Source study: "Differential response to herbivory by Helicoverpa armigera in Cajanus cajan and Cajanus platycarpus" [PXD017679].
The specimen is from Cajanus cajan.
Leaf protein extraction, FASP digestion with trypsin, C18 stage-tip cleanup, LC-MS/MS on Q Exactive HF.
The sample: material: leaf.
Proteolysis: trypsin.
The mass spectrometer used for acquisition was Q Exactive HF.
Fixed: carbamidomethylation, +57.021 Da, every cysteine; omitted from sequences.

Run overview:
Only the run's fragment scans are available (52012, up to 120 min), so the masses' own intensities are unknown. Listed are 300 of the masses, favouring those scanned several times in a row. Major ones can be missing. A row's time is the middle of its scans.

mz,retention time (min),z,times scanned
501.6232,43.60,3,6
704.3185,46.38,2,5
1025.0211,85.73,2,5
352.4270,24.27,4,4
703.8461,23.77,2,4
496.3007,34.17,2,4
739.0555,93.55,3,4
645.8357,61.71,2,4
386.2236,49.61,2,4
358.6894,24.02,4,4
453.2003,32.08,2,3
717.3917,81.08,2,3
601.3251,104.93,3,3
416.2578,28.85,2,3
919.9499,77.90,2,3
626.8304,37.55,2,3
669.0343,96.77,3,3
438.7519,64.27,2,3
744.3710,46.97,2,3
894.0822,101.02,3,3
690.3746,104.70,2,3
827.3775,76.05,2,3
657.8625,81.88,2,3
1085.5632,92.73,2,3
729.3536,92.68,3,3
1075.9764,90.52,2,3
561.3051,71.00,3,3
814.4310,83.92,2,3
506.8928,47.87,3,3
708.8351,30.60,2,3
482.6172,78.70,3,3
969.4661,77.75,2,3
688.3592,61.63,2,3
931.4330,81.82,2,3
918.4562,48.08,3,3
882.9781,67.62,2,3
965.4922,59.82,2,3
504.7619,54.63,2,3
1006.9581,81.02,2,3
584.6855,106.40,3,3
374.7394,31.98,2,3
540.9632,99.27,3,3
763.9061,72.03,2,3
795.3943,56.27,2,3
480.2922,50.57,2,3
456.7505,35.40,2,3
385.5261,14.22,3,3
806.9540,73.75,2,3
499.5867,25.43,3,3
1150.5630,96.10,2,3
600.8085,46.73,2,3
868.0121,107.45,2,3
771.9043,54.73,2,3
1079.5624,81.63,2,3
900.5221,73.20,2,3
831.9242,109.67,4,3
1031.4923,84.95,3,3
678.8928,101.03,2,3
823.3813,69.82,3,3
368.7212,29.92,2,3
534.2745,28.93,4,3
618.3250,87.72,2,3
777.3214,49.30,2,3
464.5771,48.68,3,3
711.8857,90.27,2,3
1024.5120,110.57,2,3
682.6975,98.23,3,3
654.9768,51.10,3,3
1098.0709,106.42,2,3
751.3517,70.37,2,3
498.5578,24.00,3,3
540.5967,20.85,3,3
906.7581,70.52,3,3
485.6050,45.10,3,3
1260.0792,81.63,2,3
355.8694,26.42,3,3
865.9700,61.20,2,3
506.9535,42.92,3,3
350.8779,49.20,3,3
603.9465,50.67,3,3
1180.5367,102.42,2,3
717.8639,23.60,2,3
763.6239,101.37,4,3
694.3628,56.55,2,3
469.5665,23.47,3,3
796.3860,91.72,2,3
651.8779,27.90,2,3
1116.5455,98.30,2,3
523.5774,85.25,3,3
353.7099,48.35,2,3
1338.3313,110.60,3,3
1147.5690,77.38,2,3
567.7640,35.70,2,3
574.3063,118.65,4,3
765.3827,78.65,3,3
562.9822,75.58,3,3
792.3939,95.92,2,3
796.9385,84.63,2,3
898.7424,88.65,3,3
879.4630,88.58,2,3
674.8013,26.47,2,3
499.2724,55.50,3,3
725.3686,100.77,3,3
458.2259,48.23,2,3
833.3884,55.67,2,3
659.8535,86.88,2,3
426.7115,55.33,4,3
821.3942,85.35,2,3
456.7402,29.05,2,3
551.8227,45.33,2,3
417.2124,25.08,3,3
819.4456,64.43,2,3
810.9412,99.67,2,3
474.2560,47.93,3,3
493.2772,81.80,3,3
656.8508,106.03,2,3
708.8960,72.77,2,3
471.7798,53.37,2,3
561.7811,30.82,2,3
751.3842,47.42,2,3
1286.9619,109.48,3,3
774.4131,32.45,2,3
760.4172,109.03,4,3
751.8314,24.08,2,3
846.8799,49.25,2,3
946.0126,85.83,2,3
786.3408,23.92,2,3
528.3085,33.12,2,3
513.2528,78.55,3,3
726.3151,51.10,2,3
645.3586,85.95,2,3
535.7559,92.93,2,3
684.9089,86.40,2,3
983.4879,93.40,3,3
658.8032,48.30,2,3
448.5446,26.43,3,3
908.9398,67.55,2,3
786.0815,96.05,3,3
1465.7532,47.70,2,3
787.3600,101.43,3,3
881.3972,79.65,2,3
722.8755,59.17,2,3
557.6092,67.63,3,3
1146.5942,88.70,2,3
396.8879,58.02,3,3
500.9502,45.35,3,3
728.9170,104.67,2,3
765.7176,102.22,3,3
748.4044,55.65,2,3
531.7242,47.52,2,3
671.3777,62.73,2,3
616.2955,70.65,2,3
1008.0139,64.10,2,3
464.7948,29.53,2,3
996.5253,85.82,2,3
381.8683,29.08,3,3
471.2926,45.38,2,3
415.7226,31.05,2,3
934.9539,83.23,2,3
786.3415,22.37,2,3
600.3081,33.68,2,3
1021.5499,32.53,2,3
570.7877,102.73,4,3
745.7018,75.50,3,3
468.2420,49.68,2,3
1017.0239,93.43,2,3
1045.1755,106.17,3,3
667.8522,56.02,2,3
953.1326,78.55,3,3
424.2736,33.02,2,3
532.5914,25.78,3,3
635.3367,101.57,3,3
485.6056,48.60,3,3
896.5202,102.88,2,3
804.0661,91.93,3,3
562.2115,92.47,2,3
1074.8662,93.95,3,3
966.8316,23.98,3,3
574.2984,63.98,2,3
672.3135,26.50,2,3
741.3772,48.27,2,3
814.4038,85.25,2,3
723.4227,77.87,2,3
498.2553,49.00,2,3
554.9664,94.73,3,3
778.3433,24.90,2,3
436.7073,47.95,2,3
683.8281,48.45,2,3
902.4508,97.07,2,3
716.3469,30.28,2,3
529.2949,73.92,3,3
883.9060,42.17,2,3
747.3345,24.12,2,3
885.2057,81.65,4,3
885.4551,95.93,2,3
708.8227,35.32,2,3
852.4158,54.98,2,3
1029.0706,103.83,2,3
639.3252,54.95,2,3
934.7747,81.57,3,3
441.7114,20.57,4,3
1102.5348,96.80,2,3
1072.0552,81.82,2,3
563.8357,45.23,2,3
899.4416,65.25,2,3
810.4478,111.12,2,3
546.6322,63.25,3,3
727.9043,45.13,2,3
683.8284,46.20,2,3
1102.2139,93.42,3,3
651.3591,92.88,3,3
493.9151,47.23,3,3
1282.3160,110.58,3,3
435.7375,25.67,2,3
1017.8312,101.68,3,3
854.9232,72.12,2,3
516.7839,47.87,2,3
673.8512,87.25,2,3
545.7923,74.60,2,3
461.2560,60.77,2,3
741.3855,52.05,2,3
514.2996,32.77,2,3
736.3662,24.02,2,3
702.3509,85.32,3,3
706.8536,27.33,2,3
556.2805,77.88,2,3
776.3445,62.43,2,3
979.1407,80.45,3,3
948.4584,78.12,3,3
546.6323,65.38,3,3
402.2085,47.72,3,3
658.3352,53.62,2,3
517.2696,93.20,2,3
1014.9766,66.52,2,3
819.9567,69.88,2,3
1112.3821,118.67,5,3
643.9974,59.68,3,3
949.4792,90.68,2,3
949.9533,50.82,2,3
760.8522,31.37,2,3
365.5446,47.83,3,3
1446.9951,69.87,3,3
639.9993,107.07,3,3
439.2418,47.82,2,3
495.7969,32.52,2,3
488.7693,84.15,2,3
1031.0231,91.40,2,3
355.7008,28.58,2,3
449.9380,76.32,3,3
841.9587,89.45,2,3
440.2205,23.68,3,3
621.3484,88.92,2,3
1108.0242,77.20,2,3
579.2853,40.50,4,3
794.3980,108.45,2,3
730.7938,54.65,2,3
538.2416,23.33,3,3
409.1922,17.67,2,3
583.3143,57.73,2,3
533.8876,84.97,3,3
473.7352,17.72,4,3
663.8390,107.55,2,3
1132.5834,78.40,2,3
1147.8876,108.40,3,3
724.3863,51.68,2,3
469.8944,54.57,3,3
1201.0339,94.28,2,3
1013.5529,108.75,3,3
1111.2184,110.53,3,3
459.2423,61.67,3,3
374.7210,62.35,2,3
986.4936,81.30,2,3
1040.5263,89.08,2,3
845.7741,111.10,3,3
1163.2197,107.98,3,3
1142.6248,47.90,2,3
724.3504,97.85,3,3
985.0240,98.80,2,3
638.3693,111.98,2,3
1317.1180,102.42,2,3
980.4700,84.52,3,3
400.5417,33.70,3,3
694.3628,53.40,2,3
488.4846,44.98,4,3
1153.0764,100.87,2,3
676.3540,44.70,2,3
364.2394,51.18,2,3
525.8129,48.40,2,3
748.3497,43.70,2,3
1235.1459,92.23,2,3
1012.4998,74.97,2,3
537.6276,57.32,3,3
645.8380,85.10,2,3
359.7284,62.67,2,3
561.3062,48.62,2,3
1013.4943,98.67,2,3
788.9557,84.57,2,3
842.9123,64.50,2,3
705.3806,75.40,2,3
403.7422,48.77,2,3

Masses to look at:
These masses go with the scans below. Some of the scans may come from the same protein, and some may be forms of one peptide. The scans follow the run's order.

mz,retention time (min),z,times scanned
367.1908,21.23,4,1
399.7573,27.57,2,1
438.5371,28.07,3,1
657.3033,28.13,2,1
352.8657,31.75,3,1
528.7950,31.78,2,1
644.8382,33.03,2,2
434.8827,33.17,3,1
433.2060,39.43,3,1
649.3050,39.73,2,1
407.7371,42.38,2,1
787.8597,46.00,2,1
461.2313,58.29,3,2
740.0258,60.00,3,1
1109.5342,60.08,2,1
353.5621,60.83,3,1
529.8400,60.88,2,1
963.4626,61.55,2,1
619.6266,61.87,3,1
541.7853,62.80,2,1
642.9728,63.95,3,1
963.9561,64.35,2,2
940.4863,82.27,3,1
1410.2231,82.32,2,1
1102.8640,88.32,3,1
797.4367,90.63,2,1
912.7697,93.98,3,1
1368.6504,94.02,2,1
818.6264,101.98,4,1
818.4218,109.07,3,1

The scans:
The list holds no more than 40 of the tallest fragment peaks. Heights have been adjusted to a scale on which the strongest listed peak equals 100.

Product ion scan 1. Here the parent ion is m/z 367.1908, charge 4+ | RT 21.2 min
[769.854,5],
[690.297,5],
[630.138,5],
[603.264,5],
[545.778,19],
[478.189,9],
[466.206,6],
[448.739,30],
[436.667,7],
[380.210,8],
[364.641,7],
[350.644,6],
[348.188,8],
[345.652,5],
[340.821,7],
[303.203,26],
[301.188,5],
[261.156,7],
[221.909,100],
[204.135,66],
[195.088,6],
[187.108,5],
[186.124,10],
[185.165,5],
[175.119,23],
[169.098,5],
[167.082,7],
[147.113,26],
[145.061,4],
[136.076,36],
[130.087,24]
Matched peaks: no assignments
Suggested sequence: no peptide assigned

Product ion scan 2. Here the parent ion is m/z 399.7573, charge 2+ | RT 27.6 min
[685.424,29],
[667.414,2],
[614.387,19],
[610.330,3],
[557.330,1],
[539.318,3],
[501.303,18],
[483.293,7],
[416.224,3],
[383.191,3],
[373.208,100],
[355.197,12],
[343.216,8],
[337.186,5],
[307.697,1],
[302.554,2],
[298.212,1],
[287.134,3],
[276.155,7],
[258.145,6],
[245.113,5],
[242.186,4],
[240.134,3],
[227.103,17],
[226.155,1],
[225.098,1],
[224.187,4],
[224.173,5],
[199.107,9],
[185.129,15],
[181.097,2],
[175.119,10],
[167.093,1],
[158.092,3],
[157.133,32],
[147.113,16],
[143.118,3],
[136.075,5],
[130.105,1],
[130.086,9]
Matched peaks:
y1 +K 147.113
y2 +E 276.155
y3 +P 373.208
y4 +K 501.303
y5 +L 614.387
y5++ 307.697
y6 +A 685.424
y6++ 343.216
b2 +LA 185.129
b3 +L 298.212
y1-NH3 130.086
y2-H2O 258.145
y3-H2O 355.197
y4-H2O 483.293
y6-H2O 667.414
a2 157.133
PE-CO internal 199.107
KP internal 226.155
PE internal 227.103
LK internal 242.186
Suggested sequence: LALKPEK
Confidence: very high
Protein: chalcone synthase (KK1_025437, A0A151SCZ7)

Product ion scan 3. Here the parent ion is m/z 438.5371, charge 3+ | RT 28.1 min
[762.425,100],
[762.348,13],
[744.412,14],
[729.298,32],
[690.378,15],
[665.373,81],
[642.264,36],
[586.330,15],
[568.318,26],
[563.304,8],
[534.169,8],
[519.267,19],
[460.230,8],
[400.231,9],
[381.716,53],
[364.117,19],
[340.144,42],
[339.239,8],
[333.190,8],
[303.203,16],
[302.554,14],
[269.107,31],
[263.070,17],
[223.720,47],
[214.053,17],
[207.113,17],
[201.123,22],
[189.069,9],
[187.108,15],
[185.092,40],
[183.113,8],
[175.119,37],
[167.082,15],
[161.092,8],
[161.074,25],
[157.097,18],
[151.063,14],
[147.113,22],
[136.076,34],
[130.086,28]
Matched peaks:
y1 +K 147.113
y3 +GV 303.203
y6 +GAH 568.318
y7 +P 665.373
y7++ 333.190
y8 +P 762.425
y8++ 381.716
b2 +GM 189.069
y1-NH3 130.086
b5-H2O 534.169
a2 161.074
TM[+15.9949]D internal 364.117
PPGAH internal 460.230
PGAHGV internal 519.267
Suggested sequence: GMTM[+15.9949]DPPGAHGVK
Confidence: high
Also possible: GM[+15.9949]TMDPPGAHGVK - very low
The doubt is over which residue is modified.
Protein: Aconitate hydratase (KK1_034738, A0A151RMM1)

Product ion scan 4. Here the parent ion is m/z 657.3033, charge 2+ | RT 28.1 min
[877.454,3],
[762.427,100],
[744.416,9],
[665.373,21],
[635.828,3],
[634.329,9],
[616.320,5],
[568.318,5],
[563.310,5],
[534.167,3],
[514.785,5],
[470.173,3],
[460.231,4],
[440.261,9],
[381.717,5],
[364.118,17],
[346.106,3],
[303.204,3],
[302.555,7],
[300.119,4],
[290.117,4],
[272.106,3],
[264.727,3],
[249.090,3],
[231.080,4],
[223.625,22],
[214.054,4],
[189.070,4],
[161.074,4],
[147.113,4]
Same neutral mass as scan 3, at another charge and at about the same time. Recurring here: scan 3's b2, y1, y3, y6, y7, y8 and y8++.
Matched peaks:
y1 +K 147.113
y3 +GV 303.204
y4 +H 440.261
y6 +GA 568.318
y7 +P 665.373
y8 +P 762.427
y8++ 381.717
y9 +D 877.454
b2 +GM 189.070
b3 +T 290.117
b3-H2O 272.106
b5-H2O 534.167
a2 161.074
TM[+15.9949]-H2O internal 231.080
TM[+15.9949] internal 249.090
TM[+15.9949]D-H2O internal 346.106
TM[+15.9949]D internal 364.118
PPGAH internal 460.231
Suggested sequence: GMTM[+15.9949]DPPGAHGVK
Confidence: very high
Protein: Aconitate hydratase (KK1_034738, A0A151RMM1)

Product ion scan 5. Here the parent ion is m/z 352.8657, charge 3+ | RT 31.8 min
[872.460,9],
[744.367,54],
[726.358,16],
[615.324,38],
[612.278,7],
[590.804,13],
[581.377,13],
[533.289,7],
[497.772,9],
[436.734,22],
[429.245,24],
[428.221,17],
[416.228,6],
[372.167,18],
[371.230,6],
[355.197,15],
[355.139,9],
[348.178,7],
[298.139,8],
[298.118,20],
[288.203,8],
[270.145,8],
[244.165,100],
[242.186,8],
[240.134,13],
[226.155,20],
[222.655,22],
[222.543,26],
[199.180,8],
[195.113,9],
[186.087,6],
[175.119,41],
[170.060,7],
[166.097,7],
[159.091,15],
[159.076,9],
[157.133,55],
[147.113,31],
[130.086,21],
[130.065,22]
Matched peaks:
y1 +K 147.113
y2 +P 244.165
y4 +GQ 429.245
y5 +W 615.324
y6 +E 744.367
y7 +K 872.460
y7++ 436.734
y1-NH3 130.086
y2-H2O 226.155
y3-NH3 355.197
y6-H2O 726.358
y7-NH3++ 428.221
a2 157.133
GQ internal 186.087
IK internal 242.186
IKE internal 371.230
WGQ internal 372.167
W immonium 159.091
Suggested sequence: AIKEWGQPK
Confidence: very high
Protein: chalcone synthase (KK1_025437, A0A151SCZ7)

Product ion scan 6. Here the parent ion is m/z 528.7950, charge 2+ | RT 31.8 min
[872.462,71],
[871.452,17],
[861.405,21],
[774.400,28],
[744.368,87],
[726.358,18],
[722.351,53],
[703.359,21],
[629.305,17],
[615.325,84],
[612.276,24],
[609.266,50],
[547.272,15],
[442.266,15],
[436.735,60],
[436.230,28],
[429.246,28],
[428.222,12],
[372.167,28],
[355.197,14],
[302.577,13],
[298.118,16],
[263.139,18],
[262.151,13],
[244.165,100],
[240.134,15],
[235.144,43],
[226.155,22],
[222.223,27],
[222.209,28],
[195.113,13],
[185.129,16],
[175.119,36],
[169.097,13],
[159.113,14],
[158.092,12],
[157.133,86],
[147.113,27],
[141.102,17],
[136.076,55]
Same neutral mass as scan 5, in a different charge state and at about the same time. Shared peaks include that scan's y1, y2, y4, y5, y6, y7 and y7++.
Matched peaks:
y1 +K 147.113
y2 +P 244.165
y4 +GQ 429.246
y5 +W 615.325
y6 +E 744.368
y7 +K 872.462
y7++ 436.735
b2 +AI 185.129
b4 +KE 442.266
y2-H2O 226.155
y3-NH3 355.197
y6-H2O 726.358
y7-NH3++ 428.222
a2 157.133
WGQ internal 372.167
Suggested sequence: AIKEWGQPK
Confidence: very high
Protein: chalcone synthase (KK1_025437, A0A151SCZ7)

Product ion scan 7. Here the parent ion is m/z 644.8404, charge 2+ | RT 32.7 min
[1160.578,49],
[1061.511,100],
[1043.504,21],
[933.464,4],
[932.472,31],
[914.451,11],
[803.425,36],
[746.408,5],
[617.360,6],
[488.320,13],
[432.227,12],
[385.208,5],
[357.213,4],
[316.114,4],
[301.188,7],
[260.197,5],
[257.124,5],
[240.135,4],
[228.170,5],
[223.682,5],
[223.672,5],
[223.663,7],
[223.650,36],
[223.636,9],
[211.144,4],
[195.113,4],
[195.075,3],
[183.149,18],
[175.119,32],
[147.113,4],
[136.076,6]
Matched peaks:
y1 +R 175.119
y4 +TIV 488.320
y5 +E 617.360
y6 +E 746.408
y7 +G 803.425
y8 +E 932.472
y9 +E 1061.511
y10 +V 1160.578
b2 +KV 228.170
b3 +E 357.213
y8-H2O 914.451
y9-H2O 1043.504
b2-NH3 211.144
EEG internal 316.114
Suggested sequence: KVEEGEETIVR
Confidence: very high
Protein: VDE lipocalin domain-containing protein (KK1_011138, A0A151TXT8)

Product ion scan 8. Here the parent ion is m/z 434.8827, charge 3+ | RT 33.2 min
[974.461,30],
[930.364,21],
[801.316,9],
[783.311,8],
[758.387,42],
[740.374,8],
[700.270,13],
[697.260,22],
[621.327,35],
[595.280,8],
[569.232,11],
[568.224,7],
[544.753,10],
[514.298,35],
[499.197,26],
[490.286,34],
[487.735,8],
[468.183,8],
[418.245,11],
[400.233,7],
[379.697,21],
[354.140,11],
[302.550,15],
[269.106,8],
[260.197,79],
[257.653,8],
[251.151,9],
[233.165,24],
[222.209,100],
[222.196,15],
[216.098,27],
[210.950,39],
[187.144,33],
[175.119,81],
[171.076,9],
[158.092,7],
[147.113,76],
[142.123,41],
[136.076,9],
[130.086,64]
Matched peaks:
y1 +K 147.113
y2 +L 260.197
y4 +TE 490.286
y5 +M 621.327
y6 +H 758.387
y6++ 379.697
y8 +SQ[+0.9840] 974.461
y8++ 487.735
y9++ +N 544.753
y10++ +T 595.280
y1-NH3 130.086
y6-H2O 740.374
a2 187.144
TN internal 216.098
HM internal 269.106
SQ[+0.9840]H internal 354.140
NSQ[+0.9840]H internal 468.183
Q[+0.9840]HMT internal 499.197
Suggested sequence: ITNSQ[+0.9840]HMTELK
Confidence: high
Protein: chalcone synthase (KK1_025437, A0A151SCZ7)

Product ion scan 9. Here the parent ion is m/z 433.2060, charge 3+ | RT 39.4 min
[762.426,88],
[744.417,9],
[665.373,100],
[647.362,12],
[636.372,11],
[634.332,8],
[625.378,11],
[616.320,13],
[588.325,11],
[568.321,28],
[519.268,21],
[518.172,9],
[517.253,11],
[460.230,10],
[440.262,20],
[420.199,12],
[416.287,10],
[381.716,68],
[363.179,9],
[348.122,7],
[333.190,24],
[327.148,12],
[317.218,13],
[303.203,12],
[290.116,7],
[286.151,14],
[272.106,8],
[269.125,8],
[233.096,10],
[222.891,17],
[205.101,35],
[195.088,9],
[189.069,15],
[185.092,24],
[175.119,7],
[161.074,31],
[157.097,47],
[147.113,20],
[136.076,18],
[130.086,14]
Relative to scan 3, this peptide measures about 15.99 Da lighter. The peaks in common include that scan's b2, y1, y3, y6, y7, y7++, y8 and y8++.
Matched peaks:
y1 +K 147.113
y3 +GV 303.203
y4 +H 440.262
y6 +GA 568.321
y7 +P 665.373
y7++ 333.190
y8 +P 762.426
y8++ 381.716
b2 +GM 189.069
b3 +T 290.116
y1-NH3 130.086
b3-H2O 272.106
b5-H2O 518.172
a2 161.074
GV internal 157.097
HG internal 195.088
MT-CO internal 205.101
MT internal 233.096
TMD internal 348.122
PGAH internal 363.179
PGAHG internal 420.199
PPGAH internal 460.230
PPGAHG internal 517.253
PGAHGV internal 519.268
Suggested sequence: GMTMDPPGAHGVK
Confidence: very high
Protein: Aconitate hydratase (KK1_034738, A0A151RMM1)

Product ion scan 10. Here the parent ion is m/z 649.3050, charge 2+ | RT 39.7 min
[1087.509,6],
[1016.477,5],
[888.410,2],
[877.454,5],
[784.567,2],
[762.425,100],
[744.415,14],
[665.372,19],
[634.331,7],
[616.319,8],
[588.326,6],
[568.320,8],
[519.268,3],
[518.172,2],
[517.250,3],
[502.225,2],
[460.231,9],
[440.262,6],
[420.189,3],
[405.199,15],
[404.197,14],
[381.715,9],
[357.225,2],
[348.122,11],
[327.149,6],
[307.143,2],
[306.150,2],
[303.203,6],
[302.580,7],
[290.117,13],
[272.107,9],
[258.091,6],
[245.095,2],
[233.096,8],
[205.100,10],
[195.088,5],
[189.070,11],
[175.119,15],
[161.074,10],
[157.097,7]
The same neutral mass as scan 9, in a different charge state and at about the same time. Recurring here: scan 9's b2, b3, y3, y4, y6, y7, y8 and y8++.
Matched peaks:
y3 +GVK 303.203
y4 +H 440.262
y6 +GA 568.320
y7 +P 665.372
y8 +P 762.425
y8++ 381.715
y9 +D 877.454
b2 +GM 189.070
b3 +T 290.117
b3-H2O 272.107
b5-H2O 518.172
a2 161.074
GV internal 157.097
HG internal 195.088
MT-CO internal 205.100
MT internal 233.096
TMD internal 348.122
PPGAH internal 460.231
PPGAHG internal 517.250
PGAHGV internal 519.268
Suggested sequence: GMTMDPPGAHGVK
Confidence: very high
Protein: Aconitate hydratase (KK1_034738, A0A151RMM1)

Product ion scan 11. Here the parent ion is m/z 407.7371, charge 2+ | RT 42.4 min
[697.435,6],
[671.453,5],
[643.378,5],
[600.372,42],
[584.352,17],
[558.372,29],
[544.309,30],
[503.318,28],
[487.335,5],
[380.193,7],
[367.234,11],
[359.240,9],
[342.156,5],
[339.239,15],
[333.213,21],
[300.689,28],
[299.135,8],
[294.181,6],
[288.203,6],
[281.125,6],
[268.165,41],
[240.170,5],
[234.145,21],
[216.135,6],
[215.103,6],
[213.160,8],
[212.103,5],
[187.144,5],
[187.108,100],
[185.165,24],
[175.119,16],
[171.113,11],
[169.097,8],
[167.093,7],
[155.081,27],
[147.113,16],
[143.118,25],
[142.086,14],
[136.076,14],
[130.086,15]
Matched peaks:
y1 +K 147.113
y2 +S 234.145
y3 +V 333.213
y5 +GI 503.318
y6 +P 600.372
y6++ 300.689
b2 +DV 215.103
y1-NH3 130.086
y2-H2O 216.135
a2 187.108
GI-CO internal 143.118
PG internal 155.081
GI internal 171.113
IV-CO internal 185.165
IV internal 213.160
PGI internal 268.165
VPGI internal 367.234
Suggested sequence: DVPGIVSK
Confidence: very high
Protein: chalcone synthase (KK1_025437, A0A151SCZ7)

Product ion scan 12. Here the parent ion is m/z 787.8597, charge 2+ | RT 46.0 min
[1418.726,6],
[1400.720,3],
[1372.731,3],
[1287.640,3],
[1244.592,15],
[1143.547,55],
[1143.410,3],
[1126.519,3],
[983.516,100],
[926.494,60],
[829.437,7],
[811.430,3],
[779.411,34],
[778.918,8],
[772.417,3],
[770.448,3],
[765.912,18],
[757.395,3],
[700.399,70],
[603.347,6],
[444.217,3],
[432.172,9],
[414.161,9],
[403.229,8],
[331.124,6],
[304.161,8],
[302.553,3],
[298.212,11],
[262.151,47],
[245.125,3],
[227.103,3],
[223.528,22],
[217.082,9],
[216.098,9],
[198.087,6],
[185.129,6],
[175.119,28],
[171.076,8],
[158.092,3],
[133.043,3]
Matched peaks:
y1 +R 175.119
y2 +E 304.161
y3 +V 403.229
y5 +SL 603.347
y6 +P 700.399
y7 +E 829.437
y8 +P 926.494
y9 +G 983.516
y10 +C 1143.547
y11 +T 1244.592
b2 +TD 217.082
b3 +N 331.124
b4 +T 432.172
y1-NH3 158.092
y7-H2O 811.430
y10-NH3 1126.519
b4-H2O 414.161
NT-H2O internal 198.087
NT internal 216.098
PE internal 227.103
C(cam) immonium 133.043
Suggested sequence: TDNTCGPEPSLVER
Confidence: very high
Protein: VDE lipocalin domain-containing protein (KK1_011138, A0A151TXT8)

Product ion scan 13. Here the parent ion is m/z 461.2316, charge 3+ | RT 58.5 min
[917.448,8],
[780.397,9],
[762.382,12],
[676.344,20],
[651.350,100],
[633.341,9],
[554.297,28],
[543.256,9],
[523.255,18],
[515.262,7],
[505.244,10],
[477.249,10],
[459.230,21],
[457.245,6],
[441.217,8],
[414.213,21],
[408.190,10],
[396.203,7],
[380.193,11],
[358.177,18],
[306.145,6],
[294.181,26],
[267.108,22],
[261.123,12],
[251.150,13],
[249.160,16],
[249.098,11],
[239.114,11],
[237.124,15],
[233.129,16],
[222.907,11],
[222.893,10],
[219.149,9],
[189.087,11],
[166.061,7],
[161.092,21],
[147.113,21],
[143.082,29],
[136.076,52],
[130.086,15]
Matched peaks:
y1 +K 147.113
y2 +F 294.181
y3 +Y 457.245
y4 +P 554.297
y5 +P 651.350
y6 +E 780.397
y7 +H 917.448
y7++ 459.230
b2 +ST 189.087
y1-NH3 130.086
y6-H2O 762.382
a2 161.092
PY-CO internal 233.129
HE-CO internal 239.114
HE-H2O internal 249.098
IH internal 251.150
PY internal 261.123
HE internal 267.108
PPY internal 358.177
IHE internal 380.193
PYF internal 408.190
YIH internal 414.213
IHEP internal 477.249
PPYF internal 505.244
TYIH internal 515.262
YIHE internal 543.256
Y immonium 136.076
Suggested sequence: STYIHEPPYFK
Confidence: very high
Protein: Aconitate hydratase (KK1_034738, A0A151RMM1)

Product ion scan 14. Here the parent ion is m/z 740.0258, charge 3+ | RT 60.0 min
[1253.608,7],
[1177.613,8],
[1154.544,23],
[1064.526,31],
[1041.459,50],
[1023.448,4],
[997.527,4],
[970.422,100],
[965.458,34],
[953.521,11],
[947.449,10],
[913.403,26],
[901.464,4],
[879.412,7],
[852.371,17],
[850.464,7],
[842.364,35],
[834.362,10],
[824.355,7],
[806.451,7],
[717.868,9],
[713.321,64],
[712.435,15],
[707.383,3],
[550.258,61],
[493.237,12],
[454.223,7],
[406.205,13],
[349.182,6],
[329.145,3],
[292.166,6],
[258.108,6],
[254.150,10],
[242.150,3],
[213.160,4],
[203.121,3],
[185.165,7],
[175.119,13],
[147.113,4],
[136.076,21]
Matched peaks:
y1 +R 175.119
y3 +SS 349.182
y4 +G 406.205
y5 +S 493.237
y6 +G 550.258
y7 +Y 713.321
y8 +E 842.364
y9 +A 913.403
y10 +G 970.422
y11 +A 1041.459
y12 +L 1154.544
y13 +V 1253.608
b2 +YK 292.166
b8 852.371
b9 +I 965.458
b10 +V 1064.526
b11 +L 1177.613
y8-H2O 824.355
y11-H2O 1023.448
b8-H2O 834.362
b9-H2O 947.449
IV-CO internal 185.165
IV internal 213.160
LAG internal 242.150
GAE internal 258.108
AGAE internal 329.145
Y immonium 136.076
Suggested sequence: YKASGQ[+0.9840]DTIVLAGAEYGSGSSR
Confidence: high
Protein: Aconitate hydratase (KK1_034738, A0A151RMM1)

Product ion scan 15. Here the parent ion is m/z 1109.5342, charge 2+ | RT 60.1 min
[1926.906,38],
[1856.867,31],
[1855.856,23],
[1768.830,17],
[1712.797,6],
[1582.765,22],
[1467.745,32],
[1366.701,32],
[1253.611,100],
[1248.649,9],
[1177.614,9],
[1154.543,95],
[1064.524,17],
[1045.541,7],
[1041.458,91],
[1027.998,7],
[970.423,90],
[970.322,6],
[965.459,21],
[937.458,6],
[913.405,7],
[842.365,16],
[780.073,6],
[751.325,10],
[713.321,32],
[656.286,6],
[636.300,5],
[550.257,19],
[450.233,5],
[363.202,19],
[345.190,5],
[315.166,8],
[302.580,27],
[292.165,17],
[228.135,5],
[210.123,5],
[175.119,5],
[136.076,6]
The same neutral mass as scan 14, in a different charge state and at about the same time. The peaks in common include scan 14's y6, y7, y8, y9, y10, y11, y12 and y13.
Matched peaks:
y1 +R 175.119
y6 550.257
y7 +Y 713.321
y8 +E 842.365
y9 +A 913.405
y10 +G 970.423
y11 +A 1041.458
y12 +L 1154.543
y13 +V 1253.611
y14 +I 1366.701
y15 +T 1467.745
y16 +D 1582.765
y18 +GQ[+0.9840] 1768.830
y19 +S 1855.856
y20 +A 1926.906
y21++ +K 1027.998
b2 +YK 292.165
b3 +A 363.202
b4 +S 450.233
b6 +GQ[+0.9840] 636.300
b7 +D 751.325
b9 +TI 965.459
b10 +V 1064.524
b11 +L 1177.614
b12 +A 1248.649
b3-H2O 345.190
a9 937.458
Y immonium 136.076
y19 isotope 1856.867
Suggested sequence: YKASGQ[+0.9840]DTIVLAGAEYGSGSSR
Confidence: high
Protein: Aconitate hydratase (KK1_034738, A0A151RMM1)

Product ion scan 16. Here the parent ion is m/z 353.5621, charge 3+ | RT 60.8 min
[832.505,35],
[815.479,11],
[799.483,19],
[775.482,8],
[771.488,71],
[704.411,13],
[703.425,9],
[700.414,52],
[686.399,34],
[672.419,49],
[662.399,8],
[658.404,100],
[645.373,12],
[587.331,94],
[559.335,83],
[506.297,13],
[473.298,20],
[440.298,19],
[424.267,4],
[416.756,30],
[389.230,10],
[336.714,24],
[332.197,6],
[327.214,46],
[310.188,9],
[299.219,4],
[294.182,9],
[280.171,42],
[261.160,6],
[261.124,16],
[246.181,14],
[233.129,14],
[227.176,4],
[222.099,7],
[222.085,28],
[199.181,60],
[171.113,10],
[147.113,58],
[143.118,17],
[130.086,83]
Matched peaks:
y1 +K 147.113
y2 +V 246.181
y4 +PY 506.297
y5 +R 662.399
y6 +L 775.482
y7 +G 832.505
y7++ 416.756
y8++ +L 473.298
b2 +LL 227.176
y1-NH3 130.086
y5-NH3 645.373
y7-NH3 815.479
a2 199.181
GLR internal 327.214
GLRP internal 424.267
LGLR internal 440.298
Suggested sequence: LLGLRPYVK
Confidence: very high
Protein: chalcone synthase (KK1_025437, A0A151SCZ7)

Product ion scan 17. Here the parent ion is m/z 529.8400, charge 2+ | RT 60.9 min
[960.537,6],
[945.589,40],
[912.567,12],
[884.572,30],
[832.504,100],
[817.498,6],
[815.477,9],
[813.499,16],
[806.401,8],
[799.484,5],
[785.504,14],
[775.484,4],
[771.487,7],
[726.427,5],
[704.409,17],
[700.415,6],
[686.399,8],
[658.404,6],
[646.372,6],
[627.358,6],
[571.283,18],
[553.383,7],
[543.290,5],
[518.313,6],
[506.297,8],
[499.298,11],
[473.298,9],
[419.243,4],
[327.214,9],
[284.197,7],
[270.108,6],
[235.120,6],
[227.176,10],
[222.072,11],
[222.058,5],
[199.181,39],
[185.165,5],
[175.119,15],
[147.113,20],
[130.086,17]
Same neutral mass as scan 16, at another charge and at about the same time. The peaks in common include scan 16's b2, y1, y4, y6, y7 and y8++.
Matched peaks:
y1 +K 147.113
y4 +PYV 506.297
y6 +LR 775.484
y7 +G 832.504
y8 +L 945.589
y8++ 473.298
b2 +LL 227.176
b3 +G 284.197
b5 +LR 553.383
b7 +PY 813.499
b8 +V 912.567
y1-NH3 130.086
y7-NH3 815.477
a2 199.181
a7 785.504
a8 884.572
GLR internal 327.214
Suggested sequence: LLGLRPYVK
Confidence: very high
Protein: chalcone synthase (KK1_025437, A0A151SCZ7)

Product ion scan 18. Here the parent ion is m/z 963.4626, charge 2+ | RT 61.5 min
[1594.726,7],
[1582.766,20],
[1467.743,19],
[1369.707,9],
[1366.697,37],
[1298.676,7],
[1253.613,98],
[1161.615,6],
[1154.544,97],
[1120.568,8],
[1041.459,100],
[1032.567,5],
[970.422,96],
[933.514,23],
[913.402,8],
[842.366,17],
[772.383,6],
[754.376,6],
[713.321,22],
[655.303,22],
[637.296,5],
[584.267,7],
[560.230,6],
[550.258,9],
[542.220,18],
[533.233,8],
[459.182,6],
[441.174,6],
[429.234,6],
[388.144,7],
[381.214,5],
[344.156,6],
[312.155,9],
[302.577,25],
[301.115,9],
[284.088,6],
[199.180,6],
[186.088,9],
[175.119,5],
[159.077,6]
Compared with scan 15, this peptide measures about 292.14 Da lighter. Recurring here: that scan's y9, y10, y11, y12, y13, y14, y15 and y16. Shifted by that mass: that scan's b6 to 344.156 (b4 here), b7 to 459.182 (b5 here), b10 to 772.383 (b8 here).
Matched peaks:
y1 +R 175.119
y6 550.258
y7 +Y 713.321
y8 +E 842.366
y9 +A 913.402
y10 +G 970.422
y11 +A 1041.459
y12 +L 1154.544
y13 +V 1253.613
y14 +I 1366.697
y15 +T 1467.743
y16 +D 1582.766
b2 +AS 159.077
b4 +GQ 344.156
b5 +D 459.182
b6 +T 560.230
b8 +IV 772.383
y6-NH3 533.233
b5-H2O 441.174
b6-H2O 542.220
b7-H2O 655.303
b8-H2O 754.376
GQ internal 186.088
GQD internal 301.115
SGQD internal 388.144
DTIV internal 429.234
Suggested sequence: ASGQDTIVLAGAEYGSGSSR
Confidence: very high
Protein: Aconitate hydratase (KK1_034738, A0A151RMM1)

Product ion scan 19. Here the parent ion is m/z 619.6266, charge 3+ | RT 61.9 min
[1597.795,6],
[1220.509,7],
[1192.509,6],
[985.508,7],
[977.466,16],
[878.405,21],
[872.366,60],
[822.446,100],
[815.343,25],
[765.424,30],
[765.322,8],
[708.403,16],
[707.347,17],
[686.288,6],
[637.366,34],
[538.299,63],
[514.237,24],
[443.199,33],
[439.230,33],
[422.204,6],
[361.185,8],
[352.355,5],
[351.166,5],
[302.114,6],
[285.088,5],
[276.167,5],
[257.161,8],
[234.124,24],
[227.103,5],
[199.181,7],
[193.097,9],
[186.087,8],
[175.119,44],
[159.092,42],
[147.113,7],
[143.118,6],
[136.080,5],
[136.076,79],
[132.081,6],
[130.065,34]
Matched peaks:
y1 +R 175.119
y2 +T 276.167
y3 +Y 439.230
y4 +V 538.299
y5 +V 637.366
y6 +A 708.403
y7 +G 765.424
y8 +G 822.446
y9 +Y 985.508
b4 443.199
b5 +A 514.237
b7 +WD 815.343
b8 +G 872.366
b12 1220.509
y3-NH3 422.204
a12 1192.509
GGA internal 186.087
WD internal 302.114
Y immonium 136.076
W immonium 159.092
Suggested sequence: GRNDAWDGYGGAVVYTR
Confidence: very high
Protein: VDE lipocalin domain-containing protein (KK1_011138, A0A151TXT8)

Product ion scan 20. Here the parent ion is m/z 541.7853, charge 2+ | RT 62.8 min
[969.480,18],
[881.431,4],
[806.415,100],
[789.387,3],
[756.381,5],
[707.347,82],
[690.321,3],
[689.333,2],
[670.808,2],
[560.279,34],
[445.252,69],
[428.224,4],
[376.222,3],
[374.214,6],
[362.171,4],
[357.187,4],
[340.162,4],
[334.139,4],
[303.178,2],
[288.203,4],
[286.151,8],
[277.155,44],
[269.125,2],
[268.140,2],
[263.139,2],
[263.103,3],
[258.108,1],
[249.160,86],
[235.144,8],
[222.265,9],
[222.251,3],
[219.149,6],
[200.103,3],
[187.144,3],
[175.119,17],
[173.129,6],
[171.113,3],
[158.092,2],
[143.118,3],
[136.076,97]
Matched peaks:
y1 +R 175.119
y2 +Q 303.178
y3 +A 374.214
y4 +A 445.252
y5 +D 560.279
y6 +F 707.347
y7 +V 806.415
y8 +Y 969.480
b2 +LY 277.155
b3 +V 376.222
y1-NH3 158.092
y2-NH3 286.151
y3-NH3 357.187
y4-NH3 428.224
y6-H2O 689.333
y6-NH3 690.321
y7-NH3 789.387
a2 249.160
AQ internal 200.103
YV-CO internal 235.144
DAA internal 258.108
FD internal 263.103
YV internal 263.139
FDA internal 334.139
VFD internal 362.171
Y immonium 136.076
Suggested sequence: LYVFDAAQR
Confidence: very high
Protein: Aconitate hydratase (KK1_034738, A0A151RMM1)

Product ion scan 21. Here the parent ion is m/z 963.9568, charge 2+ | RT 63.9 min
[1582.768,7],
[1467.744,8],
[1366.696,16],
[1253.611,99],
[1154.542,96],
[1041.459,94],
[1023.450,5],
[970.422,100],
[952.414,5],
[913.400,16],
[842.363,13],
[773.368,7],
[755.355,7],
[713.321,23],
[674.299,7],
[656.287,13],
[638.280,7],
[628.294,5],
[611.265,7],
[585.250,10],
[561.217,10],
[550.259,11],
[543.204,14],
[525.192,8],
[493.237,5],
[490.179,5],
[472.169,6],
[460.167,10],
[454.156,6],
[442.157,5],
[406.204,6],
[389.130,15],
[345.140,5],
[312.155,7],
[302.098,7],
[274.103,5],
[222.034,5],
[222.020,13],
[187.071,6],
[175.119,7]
Relative to scan 18, this peptide measures about 0.99 Da heavier. Shared peaks include scan 18's y9, y10, y11, y12, y13, y14, y15 and y16. Moved by the same mass: that scan's b4 to 345.140, b5 to 460.167, b6 to 561.217, b8 to 773.368.
Matched peaks:
y1 +R 175.119
y4 +GSS 406.204
y5 +S 493.237
y6 +G 550.259
y7 +Y 713.321
y8 +E 842.363
y9 +A 913.400
y10 +G 970.422
y11 +A 1041.459
y12 +L 1154.542
y13 +V 1253.611
y14 +I 1366.696
y15 +T 1467.744
y16 +D 1582.768
b4 345.140
b5 +D 460.167
b6 +T 561.217
b7 +I 674.299
b8 +V 773.368
y10-H2O 952.414
y11-H2O 1023.450
b5-H2O 442.157
b6-H2O 543.204
b7-H2O 656.287
b8-H2O 755.355
GQ[+0.9840] internal 187.071
SGQ[+0.9840] internal 274.103
GQ[+0.9840]D internal 302.098
SGQ[+0.9840]D internal 389.130
Suggested sequence: ASGQ[+0.9840]DTIVLAGAEYGSGSSR
Confidence: high
Protein: Aconitate hydratase (KK1_034738, A0A151RMM1)

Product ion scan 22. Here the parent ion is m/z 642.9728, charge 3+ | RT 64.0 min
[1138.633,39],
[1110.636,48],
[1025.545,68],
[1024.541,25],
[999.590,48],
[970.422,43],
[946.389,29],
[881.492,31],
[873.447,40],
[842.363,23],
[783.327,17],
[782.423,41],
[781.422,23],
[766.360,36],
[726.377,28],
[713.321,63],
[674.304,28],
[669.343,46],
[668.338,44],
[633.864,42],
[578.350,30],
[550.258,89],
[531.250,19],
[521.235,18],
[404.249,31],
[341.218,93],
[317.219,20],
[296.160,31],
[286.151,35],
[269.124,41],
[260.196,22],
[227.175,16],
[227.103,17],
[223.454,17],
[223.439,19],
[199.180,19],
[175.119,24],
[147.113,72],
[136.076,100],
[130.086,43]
The same neutral mass as scan 21, at another charge and at about the same time. Shared peaks include that scan's b7, y1, y6, y7, y8 and y10.
Matched peaks:
y1 +R 175.119
y6 550.258
y7 +Y 713.321
y8 +E 842.363
y10 +GA 970.422
y11++ +A 521.235
b7 674.304
VLAG internal 341.218
Y immonium 136.076
Suggested sequence: ASGQ[+0.9840]DTIVLAGAEYGSGSSR
Confidence: moderate
Protein: Aconitate hydratase (KK1_034738, A0A151RMM1), if the peptide is right

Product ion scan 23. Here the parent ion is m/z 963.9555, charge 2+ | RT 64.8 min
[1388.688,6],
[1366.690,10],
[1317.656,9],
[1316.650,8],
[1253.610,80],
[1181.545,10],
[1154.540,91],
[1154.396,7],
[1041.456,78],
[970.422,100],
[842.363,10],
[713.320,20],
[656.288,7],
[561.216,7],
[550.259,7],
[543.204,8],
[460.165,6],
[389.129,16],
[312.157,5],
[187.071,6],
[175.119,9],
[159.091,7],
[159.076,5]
The same precursor as scan 21. Shared peaks include that scan's y6, y7, y8, y10, y11, y12, y13 and y14.
Matched peaks:
y1 +R 175.119
y6 550.259
y7 +Y 713.320
y8 +E 842.363
y10 +GA 970.422
y11 +A 1041.456
y12 +L 1154.540
y13 +V 1253.610
y14 +I 1366.690
b2 +AS 159.076
b5 +GQ[+0.9840]D 460.165
b6 +T 561.216
b6-H2O 543.204
b7-H2O 656.288
GQ[+0.9840] internal 187.071
SGQ[+0.9840]D internal 389.129
Suggested sequence: ASGQ[+0.9840]DTIVLAGAEYGSGSSR
Confidence: high
Protein: Aconitate hydratase (KK1_034738, A0A151RMM1)

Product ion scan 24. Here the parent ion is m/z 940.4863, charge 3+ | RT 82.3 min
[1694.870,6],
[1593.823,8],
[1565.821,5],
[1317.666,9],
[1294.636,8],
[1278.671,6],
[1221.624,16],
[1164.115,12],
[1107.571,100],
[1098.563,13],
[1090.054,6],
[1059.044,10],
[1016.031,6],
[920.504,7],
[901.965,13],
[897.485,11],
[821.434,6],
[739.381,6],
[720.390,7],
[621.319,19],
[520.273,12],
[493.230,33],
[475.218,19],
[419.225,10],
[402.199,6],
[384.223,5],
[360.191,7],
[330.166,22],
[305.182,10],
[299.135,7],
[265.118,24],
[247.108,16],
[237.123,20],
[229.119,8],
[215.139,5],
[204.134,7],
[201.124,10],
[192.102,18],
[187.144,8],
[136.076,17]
Matched peaks:
y2 +GK 204.134
y3 +T 305.182
y4 +N 419.225
y5 +T 520.273
y6 +T 621.319
y7 +V 720.390
y8 +T 821.434
y9 +V 920.504
y13 1317.666
y17++ 901.965
y20++ +SNI 1059.044
y21++ +P 1107.571
y22++ +L 1164.115
y23++ +D 1221.624
b2 +YT 265.118
b4 +ID 493.230
y4-NH3 402.199
y21-H2O++ 1098.563
b2-H2O 247.108
b3-H2O 360.191
b4-H2O 475.218
a2 237.123
TI-CO internal 187.144
IS internal 201.124
TI internal 215.139
ID internal 229.119
PSN internal 299.135
TID internal 330.166
Y immonium 136.076
Suggested sequence: YTIDLPSNISEIRPGQDVTVTTNTGK
Confidence: very high
Protein: Aconitate hydratase (KK1_034738, A0A151RMM1)

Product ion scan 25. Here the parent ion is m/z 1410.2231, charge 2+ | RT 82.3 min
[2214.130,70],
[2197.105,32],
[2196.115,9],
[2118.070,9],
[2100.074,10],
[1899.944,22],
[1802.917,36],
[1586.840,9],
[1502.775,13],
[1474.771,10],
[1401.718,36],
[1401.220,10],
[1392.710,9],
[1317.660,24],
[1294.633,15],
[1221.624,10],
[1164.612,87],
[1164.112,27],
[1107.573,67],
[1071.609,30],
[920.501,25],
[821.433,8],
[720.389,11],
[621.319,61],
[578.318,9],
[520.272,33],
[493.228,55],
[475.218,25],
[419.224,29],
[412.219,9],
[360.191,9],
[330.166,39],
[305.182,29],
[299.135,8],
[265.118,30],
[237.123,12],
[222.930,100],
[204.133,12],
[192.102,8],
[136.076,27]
Same neutral mass as scan 24, at another charge and at about the same time. Recurring here: that scan's y6, y7, y8, y9, y13, y21++, y22++ and y23++.
Matched peaks:
y2 +GK 204.133
y3 +T 305.182
y4 +N 419.224
y5 +T 520.272
y6 +T 621.319
y7 +V 720.389
y8 +T 821.433
y9 +V 920.501
y13 1317.660
y15 +IR 1586.840
y17 +SE 1802.917
y21 2214.130
y21++ 1107.573
y22++ +L 1164.112
y23++ +D 1221.624
b2 +YT 265.118
b4 +ID 493.228
b13 1502.775
b17 1899.944
b19 +VT 2100.074
y21-H2O 2196.115
y21-NH3 2197.105
b3-H2O 360.191
b4-H2O 475.218
a2 237.123
prec-H2O++ 1401.220
prec-NH3++ 1401.718
PSN internal 299.135
TID internal 330.166
LPSN internal 412.219
Y immonium 136.076
Suggested sequence: YTIDLPSNISEIRPGQDVTVTTNTGK
Confidence: very high
Protein: Aconitate hydratase (KK1_034738, A0A151RMM1)

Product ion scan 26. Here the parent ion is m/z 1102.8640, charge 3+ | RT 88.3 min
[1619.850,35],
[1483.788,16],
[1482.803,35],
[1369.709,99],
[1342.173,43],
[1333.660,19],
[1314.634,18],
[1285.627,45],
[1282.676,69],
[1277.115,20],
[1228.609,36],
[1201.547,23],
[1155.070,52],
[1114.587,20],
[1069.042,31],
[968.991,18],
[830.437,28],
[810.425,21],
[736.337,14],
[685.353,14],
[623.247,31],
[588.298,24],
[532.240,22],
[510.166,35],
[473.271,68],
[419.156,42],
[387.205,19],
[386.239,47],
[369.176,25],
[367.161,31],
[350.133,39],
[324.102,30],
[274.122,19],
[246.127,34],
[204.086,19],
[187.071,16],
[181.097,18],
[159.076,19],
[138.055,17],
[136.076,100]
Matched peaks:
y4 386.239
y5 +S 473.271
y6 +D 588.298
y8 +NK 830.437
y11 +GNI 1114.587
y13 +PA 1282.676
y14 +S 1369.709
y14++ 685.353
y15 +I 1482.803
y16 +H 1619.850
y16++ 810.425
y19++ +TTD 968.991
y21++ +SI 1069.042
y23++ +GD 1155.070
y24++ +F 1228.609
y25++ +N 1285.627
y26++ +L 1342.173
b2 +DA 187.071
b3 +Y 350.133
b4 +C 510.166
b5 +L 623.247
b6 +L 736.337
y25-NH3++ 1277.115
y26-NH3++ 1333.660
a2 159.076
CL-CO internal 246.127
CL internal 274.122
YC internal 324.102
CLL internal 387.205
Y immonium 136.076
Suggested sequence: DAYCLLNFGDSITTDHISPAGNINKDSPAAK as its M+1 isotope
Confidence: very high
Protein: Aconitate hydratase (KK1_034738, A0A151RMM1)

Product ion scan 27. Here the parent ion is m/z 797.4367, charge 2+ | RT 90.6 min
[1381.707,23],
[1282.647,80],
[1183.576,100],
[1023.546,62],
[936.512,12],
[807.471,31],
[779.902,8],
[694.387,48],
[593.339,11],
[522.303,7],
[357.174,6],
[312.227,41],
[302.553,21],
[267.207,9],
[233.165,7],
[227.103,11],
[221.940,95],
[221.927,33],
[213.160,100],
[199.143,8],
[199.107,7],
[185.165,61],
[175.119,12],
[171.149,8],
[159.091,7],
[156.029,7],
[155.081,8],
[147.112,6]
Matched peaks:
y1 +R 175.119
y4 +VTF 522.303
y5 +A 593.339
y6 +T 694.387
y7 +I 807.471
y8 +E 936.512
y9 +S 1023.546
y10 +C 1183.576
y11 +V 1282.647
y12 +V 1381.707
b2 +VL 213.160
b3 +V 312.227
a2 185.165
VV-CO internal 171.149
VV internal 199.143
Suggested sequence: VLVVCSEITAVTFR
Confidence: very high
Protein: chalcone synthase (KK1_025437, A0A151SCZ7)

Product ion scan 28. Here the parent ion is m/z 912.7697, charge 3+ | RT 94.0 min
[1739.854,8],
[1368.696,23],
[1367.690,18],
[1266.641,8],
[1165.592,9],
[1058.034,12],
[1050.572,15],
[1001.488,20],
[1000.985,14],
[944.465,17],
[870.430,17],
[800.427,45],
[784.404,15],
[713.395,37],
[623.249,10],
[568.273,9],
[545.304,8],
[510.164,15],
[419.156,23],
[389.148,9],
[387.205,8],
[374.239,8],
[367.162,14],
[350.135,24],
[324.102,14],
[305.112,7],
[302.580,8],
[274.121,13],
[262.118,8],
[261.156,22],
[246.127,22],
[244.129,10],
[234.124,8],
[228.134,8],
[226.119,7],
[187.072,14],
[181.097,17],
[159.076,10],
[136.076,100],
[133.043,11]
Matched peaks:
y2 +NK 261.156
y3 +I 374.239
y5 +GN 545.304
y7 +PA 713.395
y8 +S 800.427
y10 +HI 1050.572
y11 +D 1165.592
y12 +T 1266.641
y13 +T 1367.690
y15++ +SI 784.404
y17 +GD 1739.854
y17++ 870.430
y19++ +NF 1000.985
b2 +DA 187.072
b3 +Y 350.135
b4 +C 510.164
b5 +L 623.249
y2-NH3 244.129
a2 159.076
PAG internal 226.119
LN internal 228.134
NF-CO internal 234.124
CL-CO internal 246.127
NF internal 262.118
CL internal 274.121
YC internal 324.102
CLL internal 387.205
C(cam) immonium 133.043
Y immonium 136.076
y19++ isotope 1001.488
y13 isotope 1368.696
Suggested sequence: DAYCLLNFGDSITTDHISPAGNINK
Confidence: very high
Protein: Aconitate hydratase (KK1_034738, A0A151RMM1)

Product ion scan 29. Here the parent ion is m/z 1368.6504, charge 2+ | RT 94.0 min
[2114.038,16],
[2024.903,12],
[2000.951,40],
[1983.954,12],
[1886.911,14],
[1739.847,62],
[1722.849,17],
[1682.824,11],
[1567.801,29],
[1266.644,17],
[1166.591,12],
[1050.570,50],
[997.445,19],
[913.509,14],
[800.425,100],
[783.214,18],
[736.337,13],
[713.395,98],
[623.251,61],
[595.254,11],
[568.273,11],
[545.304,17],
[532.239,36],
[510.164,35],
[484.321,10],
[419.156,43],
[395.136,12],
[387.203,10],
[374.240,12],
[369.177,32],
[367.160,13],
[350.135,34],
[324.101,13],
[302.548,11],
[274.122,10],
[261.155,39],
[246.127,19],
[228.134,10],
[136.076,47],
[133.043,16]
Same neutral mass as scan 28, in a different charge state and at about the same time. The peaks in common include that scan's y2, y3, y5, y7, y8, y10, y12 and y17.
Matched peaks:
y2 +NK 261.155
y3 +I 374.240
y5 +GN 545.304
y7 +PA 713.395
y8 +S 800.425
y9 +I 913.509
y10 +H 1050.570
y12 +TD 1266.644
y15 +SIT 1567.801
y16 +D 1682.824
y17 +G 1739.847
y18 +F 1886.911
y19 +N 2000.951
y20 +L 2114.038
b3 +DAY 350.135
b4 +C 510.164
b5 +L 623.251
b6 +L 736.337
b8 +NF 997.445
y19-NH3 1983.954
a5 595.254
LN internal 228.134
CL-CO internal 246.127
CL internal 274.122
YC internal 324.101
CLL internal 387.203
AYC internal 395.136
C(cam) immonium 133.043
Y immonium 136.076
Suggested sequence: DAYCLLNFGDSITTDHISPAGNINK
Confidence: very high
Protein: Aconitate hydratase (KK1_034738, A0A151RMM1)

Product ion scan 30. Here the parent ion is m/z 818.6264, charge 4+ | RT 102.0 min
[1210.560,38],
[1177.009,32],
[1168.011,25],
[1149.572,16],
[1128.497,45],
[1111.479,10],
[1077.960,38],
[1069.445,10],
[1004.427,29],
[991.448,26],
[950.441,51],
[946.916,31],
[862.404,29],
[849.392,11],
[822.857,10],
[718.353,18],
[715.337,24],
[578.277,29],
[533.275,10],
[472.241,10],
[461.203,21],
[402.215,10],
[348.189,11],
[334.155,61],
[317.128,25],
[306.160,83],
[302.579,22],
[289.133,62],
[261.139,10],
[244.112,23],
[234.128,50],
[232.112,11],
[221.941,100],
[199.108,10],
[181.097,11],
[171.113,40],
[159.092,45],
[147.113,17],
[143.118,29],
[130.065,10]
Matched peaks:
y1 +K 147.113
y3 +SN 348.189
y5 +TE 578.277
y6 +H 715.337
y7 +F 862.404
y8 +E 991.448
y9 +H 1128.497
y13++ 822.857
y15++ +TF 946.916
y16++ +D 1004.427
y17++ +F 1077.960
y19++ +PT 1177.009
b2 +WF 334.155
y9-NH3 1111.479
y17-NH3++ 1069.445
y19-H2O++ 1168.011
a2 306.160
PT-H2O internal 181.097
PT internal 199.108
PTFD internal 461.203
W immonium 159.092
Suggested sequence: WFITSGLNPTFDTFDCQLHEFHTESNK
Confidence: very high
Protein: VDE lipocalin domain-containing protein (KK1_011138, A0A151TXT8)
Likely co-fragmented peptide: GIDSVICVAVNDPYTMNAWAEK, charge 3, m/z 818.39; its peaks: b2 171.113, b5 472.241, y4 533.275, y6 718.353, y7 849.392, y8 950.441, y10 1210.560

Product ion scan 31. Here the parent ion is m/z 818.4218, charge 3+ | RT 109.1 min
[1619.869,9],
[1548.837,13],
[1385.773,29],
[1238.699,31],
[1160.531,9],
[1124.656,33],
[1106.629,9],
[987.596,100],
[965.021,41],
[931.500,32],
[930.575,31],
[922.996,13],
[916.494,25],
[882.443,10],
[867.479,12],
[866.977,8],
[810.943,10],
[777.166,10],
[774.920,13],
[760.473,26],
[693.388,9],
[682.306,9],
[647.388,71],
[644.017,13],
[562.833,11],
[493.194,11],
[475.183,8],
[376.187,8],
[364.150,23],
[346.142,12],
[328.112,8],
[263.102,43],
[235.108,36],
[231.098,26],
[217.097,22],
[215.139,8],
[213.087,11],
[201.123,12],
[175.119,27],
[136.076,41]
Matched peaks:
y1 +R 175.119
y5 647.388
y6 +L 760.473
y8 +GI 930.575
y9 +G 987.596
y10 +H 1124.656
y10++ 562.833
y11 +N 1238.699
y12 +F 1385.773
y12++ 693.388
y13 +Y 1548.837
y13++ 774.920
y14 +A 1619.869
y15++ +L 866.977
y16++ +E 931.500
b2 +FD 263.102
b3 +T 364.150
b4 +E 493.194
y16-NH3++ 922.996
b3-H2O 346.142
b4-H2O 475.183
a2 235.108
TE-H2O internal 213.087
TE internal 231.098
Y immonium 136.076
y15++ isotope 867.479
Suggested sequence: FDTEVELAYFNHGGILPYVIR
Confidence: very high
Protein: Aconitate hydratase (KK1_034738, A0A151RMM1)

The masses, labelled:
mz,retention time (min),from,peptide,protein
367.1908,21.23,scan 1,unknown,-
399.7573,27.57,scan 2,LALKPEK,chalcone synthase (A0A151SCZ7)
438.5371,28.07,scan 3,GMTM[+15.9949]DPPGAHGVK (site uncertain),Aconitate hydratase (A0A151RMM1)
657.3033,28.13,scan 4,GMTM[+15.9949]DPPGAHGVK,Aconitate hydratase (A0A151RMM1)
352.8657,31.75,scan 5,AIKEWGQPK,chalcone synthase (A0A151SCZ7)
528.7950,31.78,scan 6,AIKEWGQPK,chalcone synthase (A0A151SCZ7)
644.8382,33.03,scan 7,KVEEGEETIVR,VDE lipocalin domain-containing protein (A0A151TXT8)
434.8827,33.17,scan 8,ITNSQ[+0.9840]HMTELK,chalcone synthase (A0A151SCZ7)
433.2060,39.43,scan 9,GMTMDPPGAHGVK,Aconitate hydratase (A0A151RMM1)
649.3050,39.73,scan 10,GMTMDPPGAHGVK,Aconitate hydratase (A0A151RMM1)
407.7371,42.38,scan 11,DVPGIVSK,chalcone synthase (A0A151SCZ7)
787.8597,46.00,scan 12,TDNTCGPEPSLVER,VDE lipocalin domain-containing protein (A0A151TXT8)
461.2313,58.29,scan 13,STYIHEPPYFK,Aconitate hydratase (A0A151RMM1)
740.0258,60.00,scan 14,YKASGQ[+0.9840]DTIVLAGAEYGSGSSR,Aconitate hydratase (A0A151RMM1)
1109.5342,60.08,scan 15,YKASGQ[+0.9840]DTIVLAGAEYGSGSSR,Aconitate hydratase (A0A151RMM1)
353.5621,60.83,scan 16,LLGLRPYVK,chalcone synthase (A0A151SCZ7)
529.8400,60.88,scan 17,LLGLRPYVK,chalcone synthase (A0A151SCZ7)
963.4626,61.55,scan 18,ASGQDTIVLAGAEYGSGSSR,Aconitate hydratase (A0A151RMM1)
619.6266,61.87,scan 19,GRNDAWDGYGGAVVYTR,VDE lipocalin domain-containing protein (A0A151TXT8)
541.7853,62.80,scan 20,LYVFDAAQR,Aconitate hydratase (A0A151RMM1)
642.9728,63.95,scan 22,ASGQ[+0.9840]DTIVLAGAEYGSGSSR (uncertain),"Aconitate hydratase (A0A151RMM1), if the peptide is right"
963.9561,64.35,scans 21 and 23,ASGQ[+0.9840]DTIVLAGAEYGSGSSR,Aconitate hydratase (A0A151RMM1)
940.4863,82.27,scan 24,YTIDLPSNISEIRPGQDVTVTTNTGK,Aconitate hydratase (A0A151RMM1)
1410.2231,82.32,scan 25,YTIDLPSNISEIRPGQDVTVTTNTGK,Aconitate hydratase (A0A151RMM1)
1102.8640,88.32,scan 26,DAYCLLNFGDSITTDHISPAGNINKDSPAAK as its M+1 isotope,Aconitate hydratase (A0A151RMM1)
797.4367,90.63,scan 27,VLVVCSEITAVTFR,chalcone synthase (A0A151SCZ7)
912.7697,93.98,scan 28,DAYCLLNFGDSITTDHISPAGNINK,Aconitate hydratase (A0A151RMM1)
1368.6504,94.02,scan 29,DAYCLLNFGDSITTDHISPAGNINK,Aconitate hydratase (A0A151RMM1)
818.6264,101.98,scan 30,WFITSGLNPTFDTFDCQLHEFHTESNK,VDE lipocalin domain-containing protein (A0A151TXT8)
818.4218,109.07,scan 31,FDTEVELAYFNHGGILPYVIR,Aconitate hydratase (A0A151RMM1)

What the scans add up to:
- Scans 2, 5, 6, 8, 11, 16, 17 and 27: 6 peptides of chalcone synthase (KK1_025437, A0A151SCZ7). These scans cover residues 43-53, 113-121, 147-155, 186-199, 270-277 and 317-323 of its 389 residues.
- Scans 3, 4, 9, 10, 13, 14, 15, 18, 20, 21, 23, 24, 25, 26, 28, 29 and 31: 9 peptides of Aconitate hydratase (KK1_034738, A0A151RMM1). These scans cover residues 730-784, 841-871, 926-951 and 959-979 of its 984 residues. Scan 22 may belong here too.
- Scans 7, 12, 19 and 30: 4 peptides of VDE lipocalin domain-containing protein (KK1_011138, A0A151TXT8). These scans cover residues 231-257, 327-343, 372-385 and 389-399 of its 472 residues.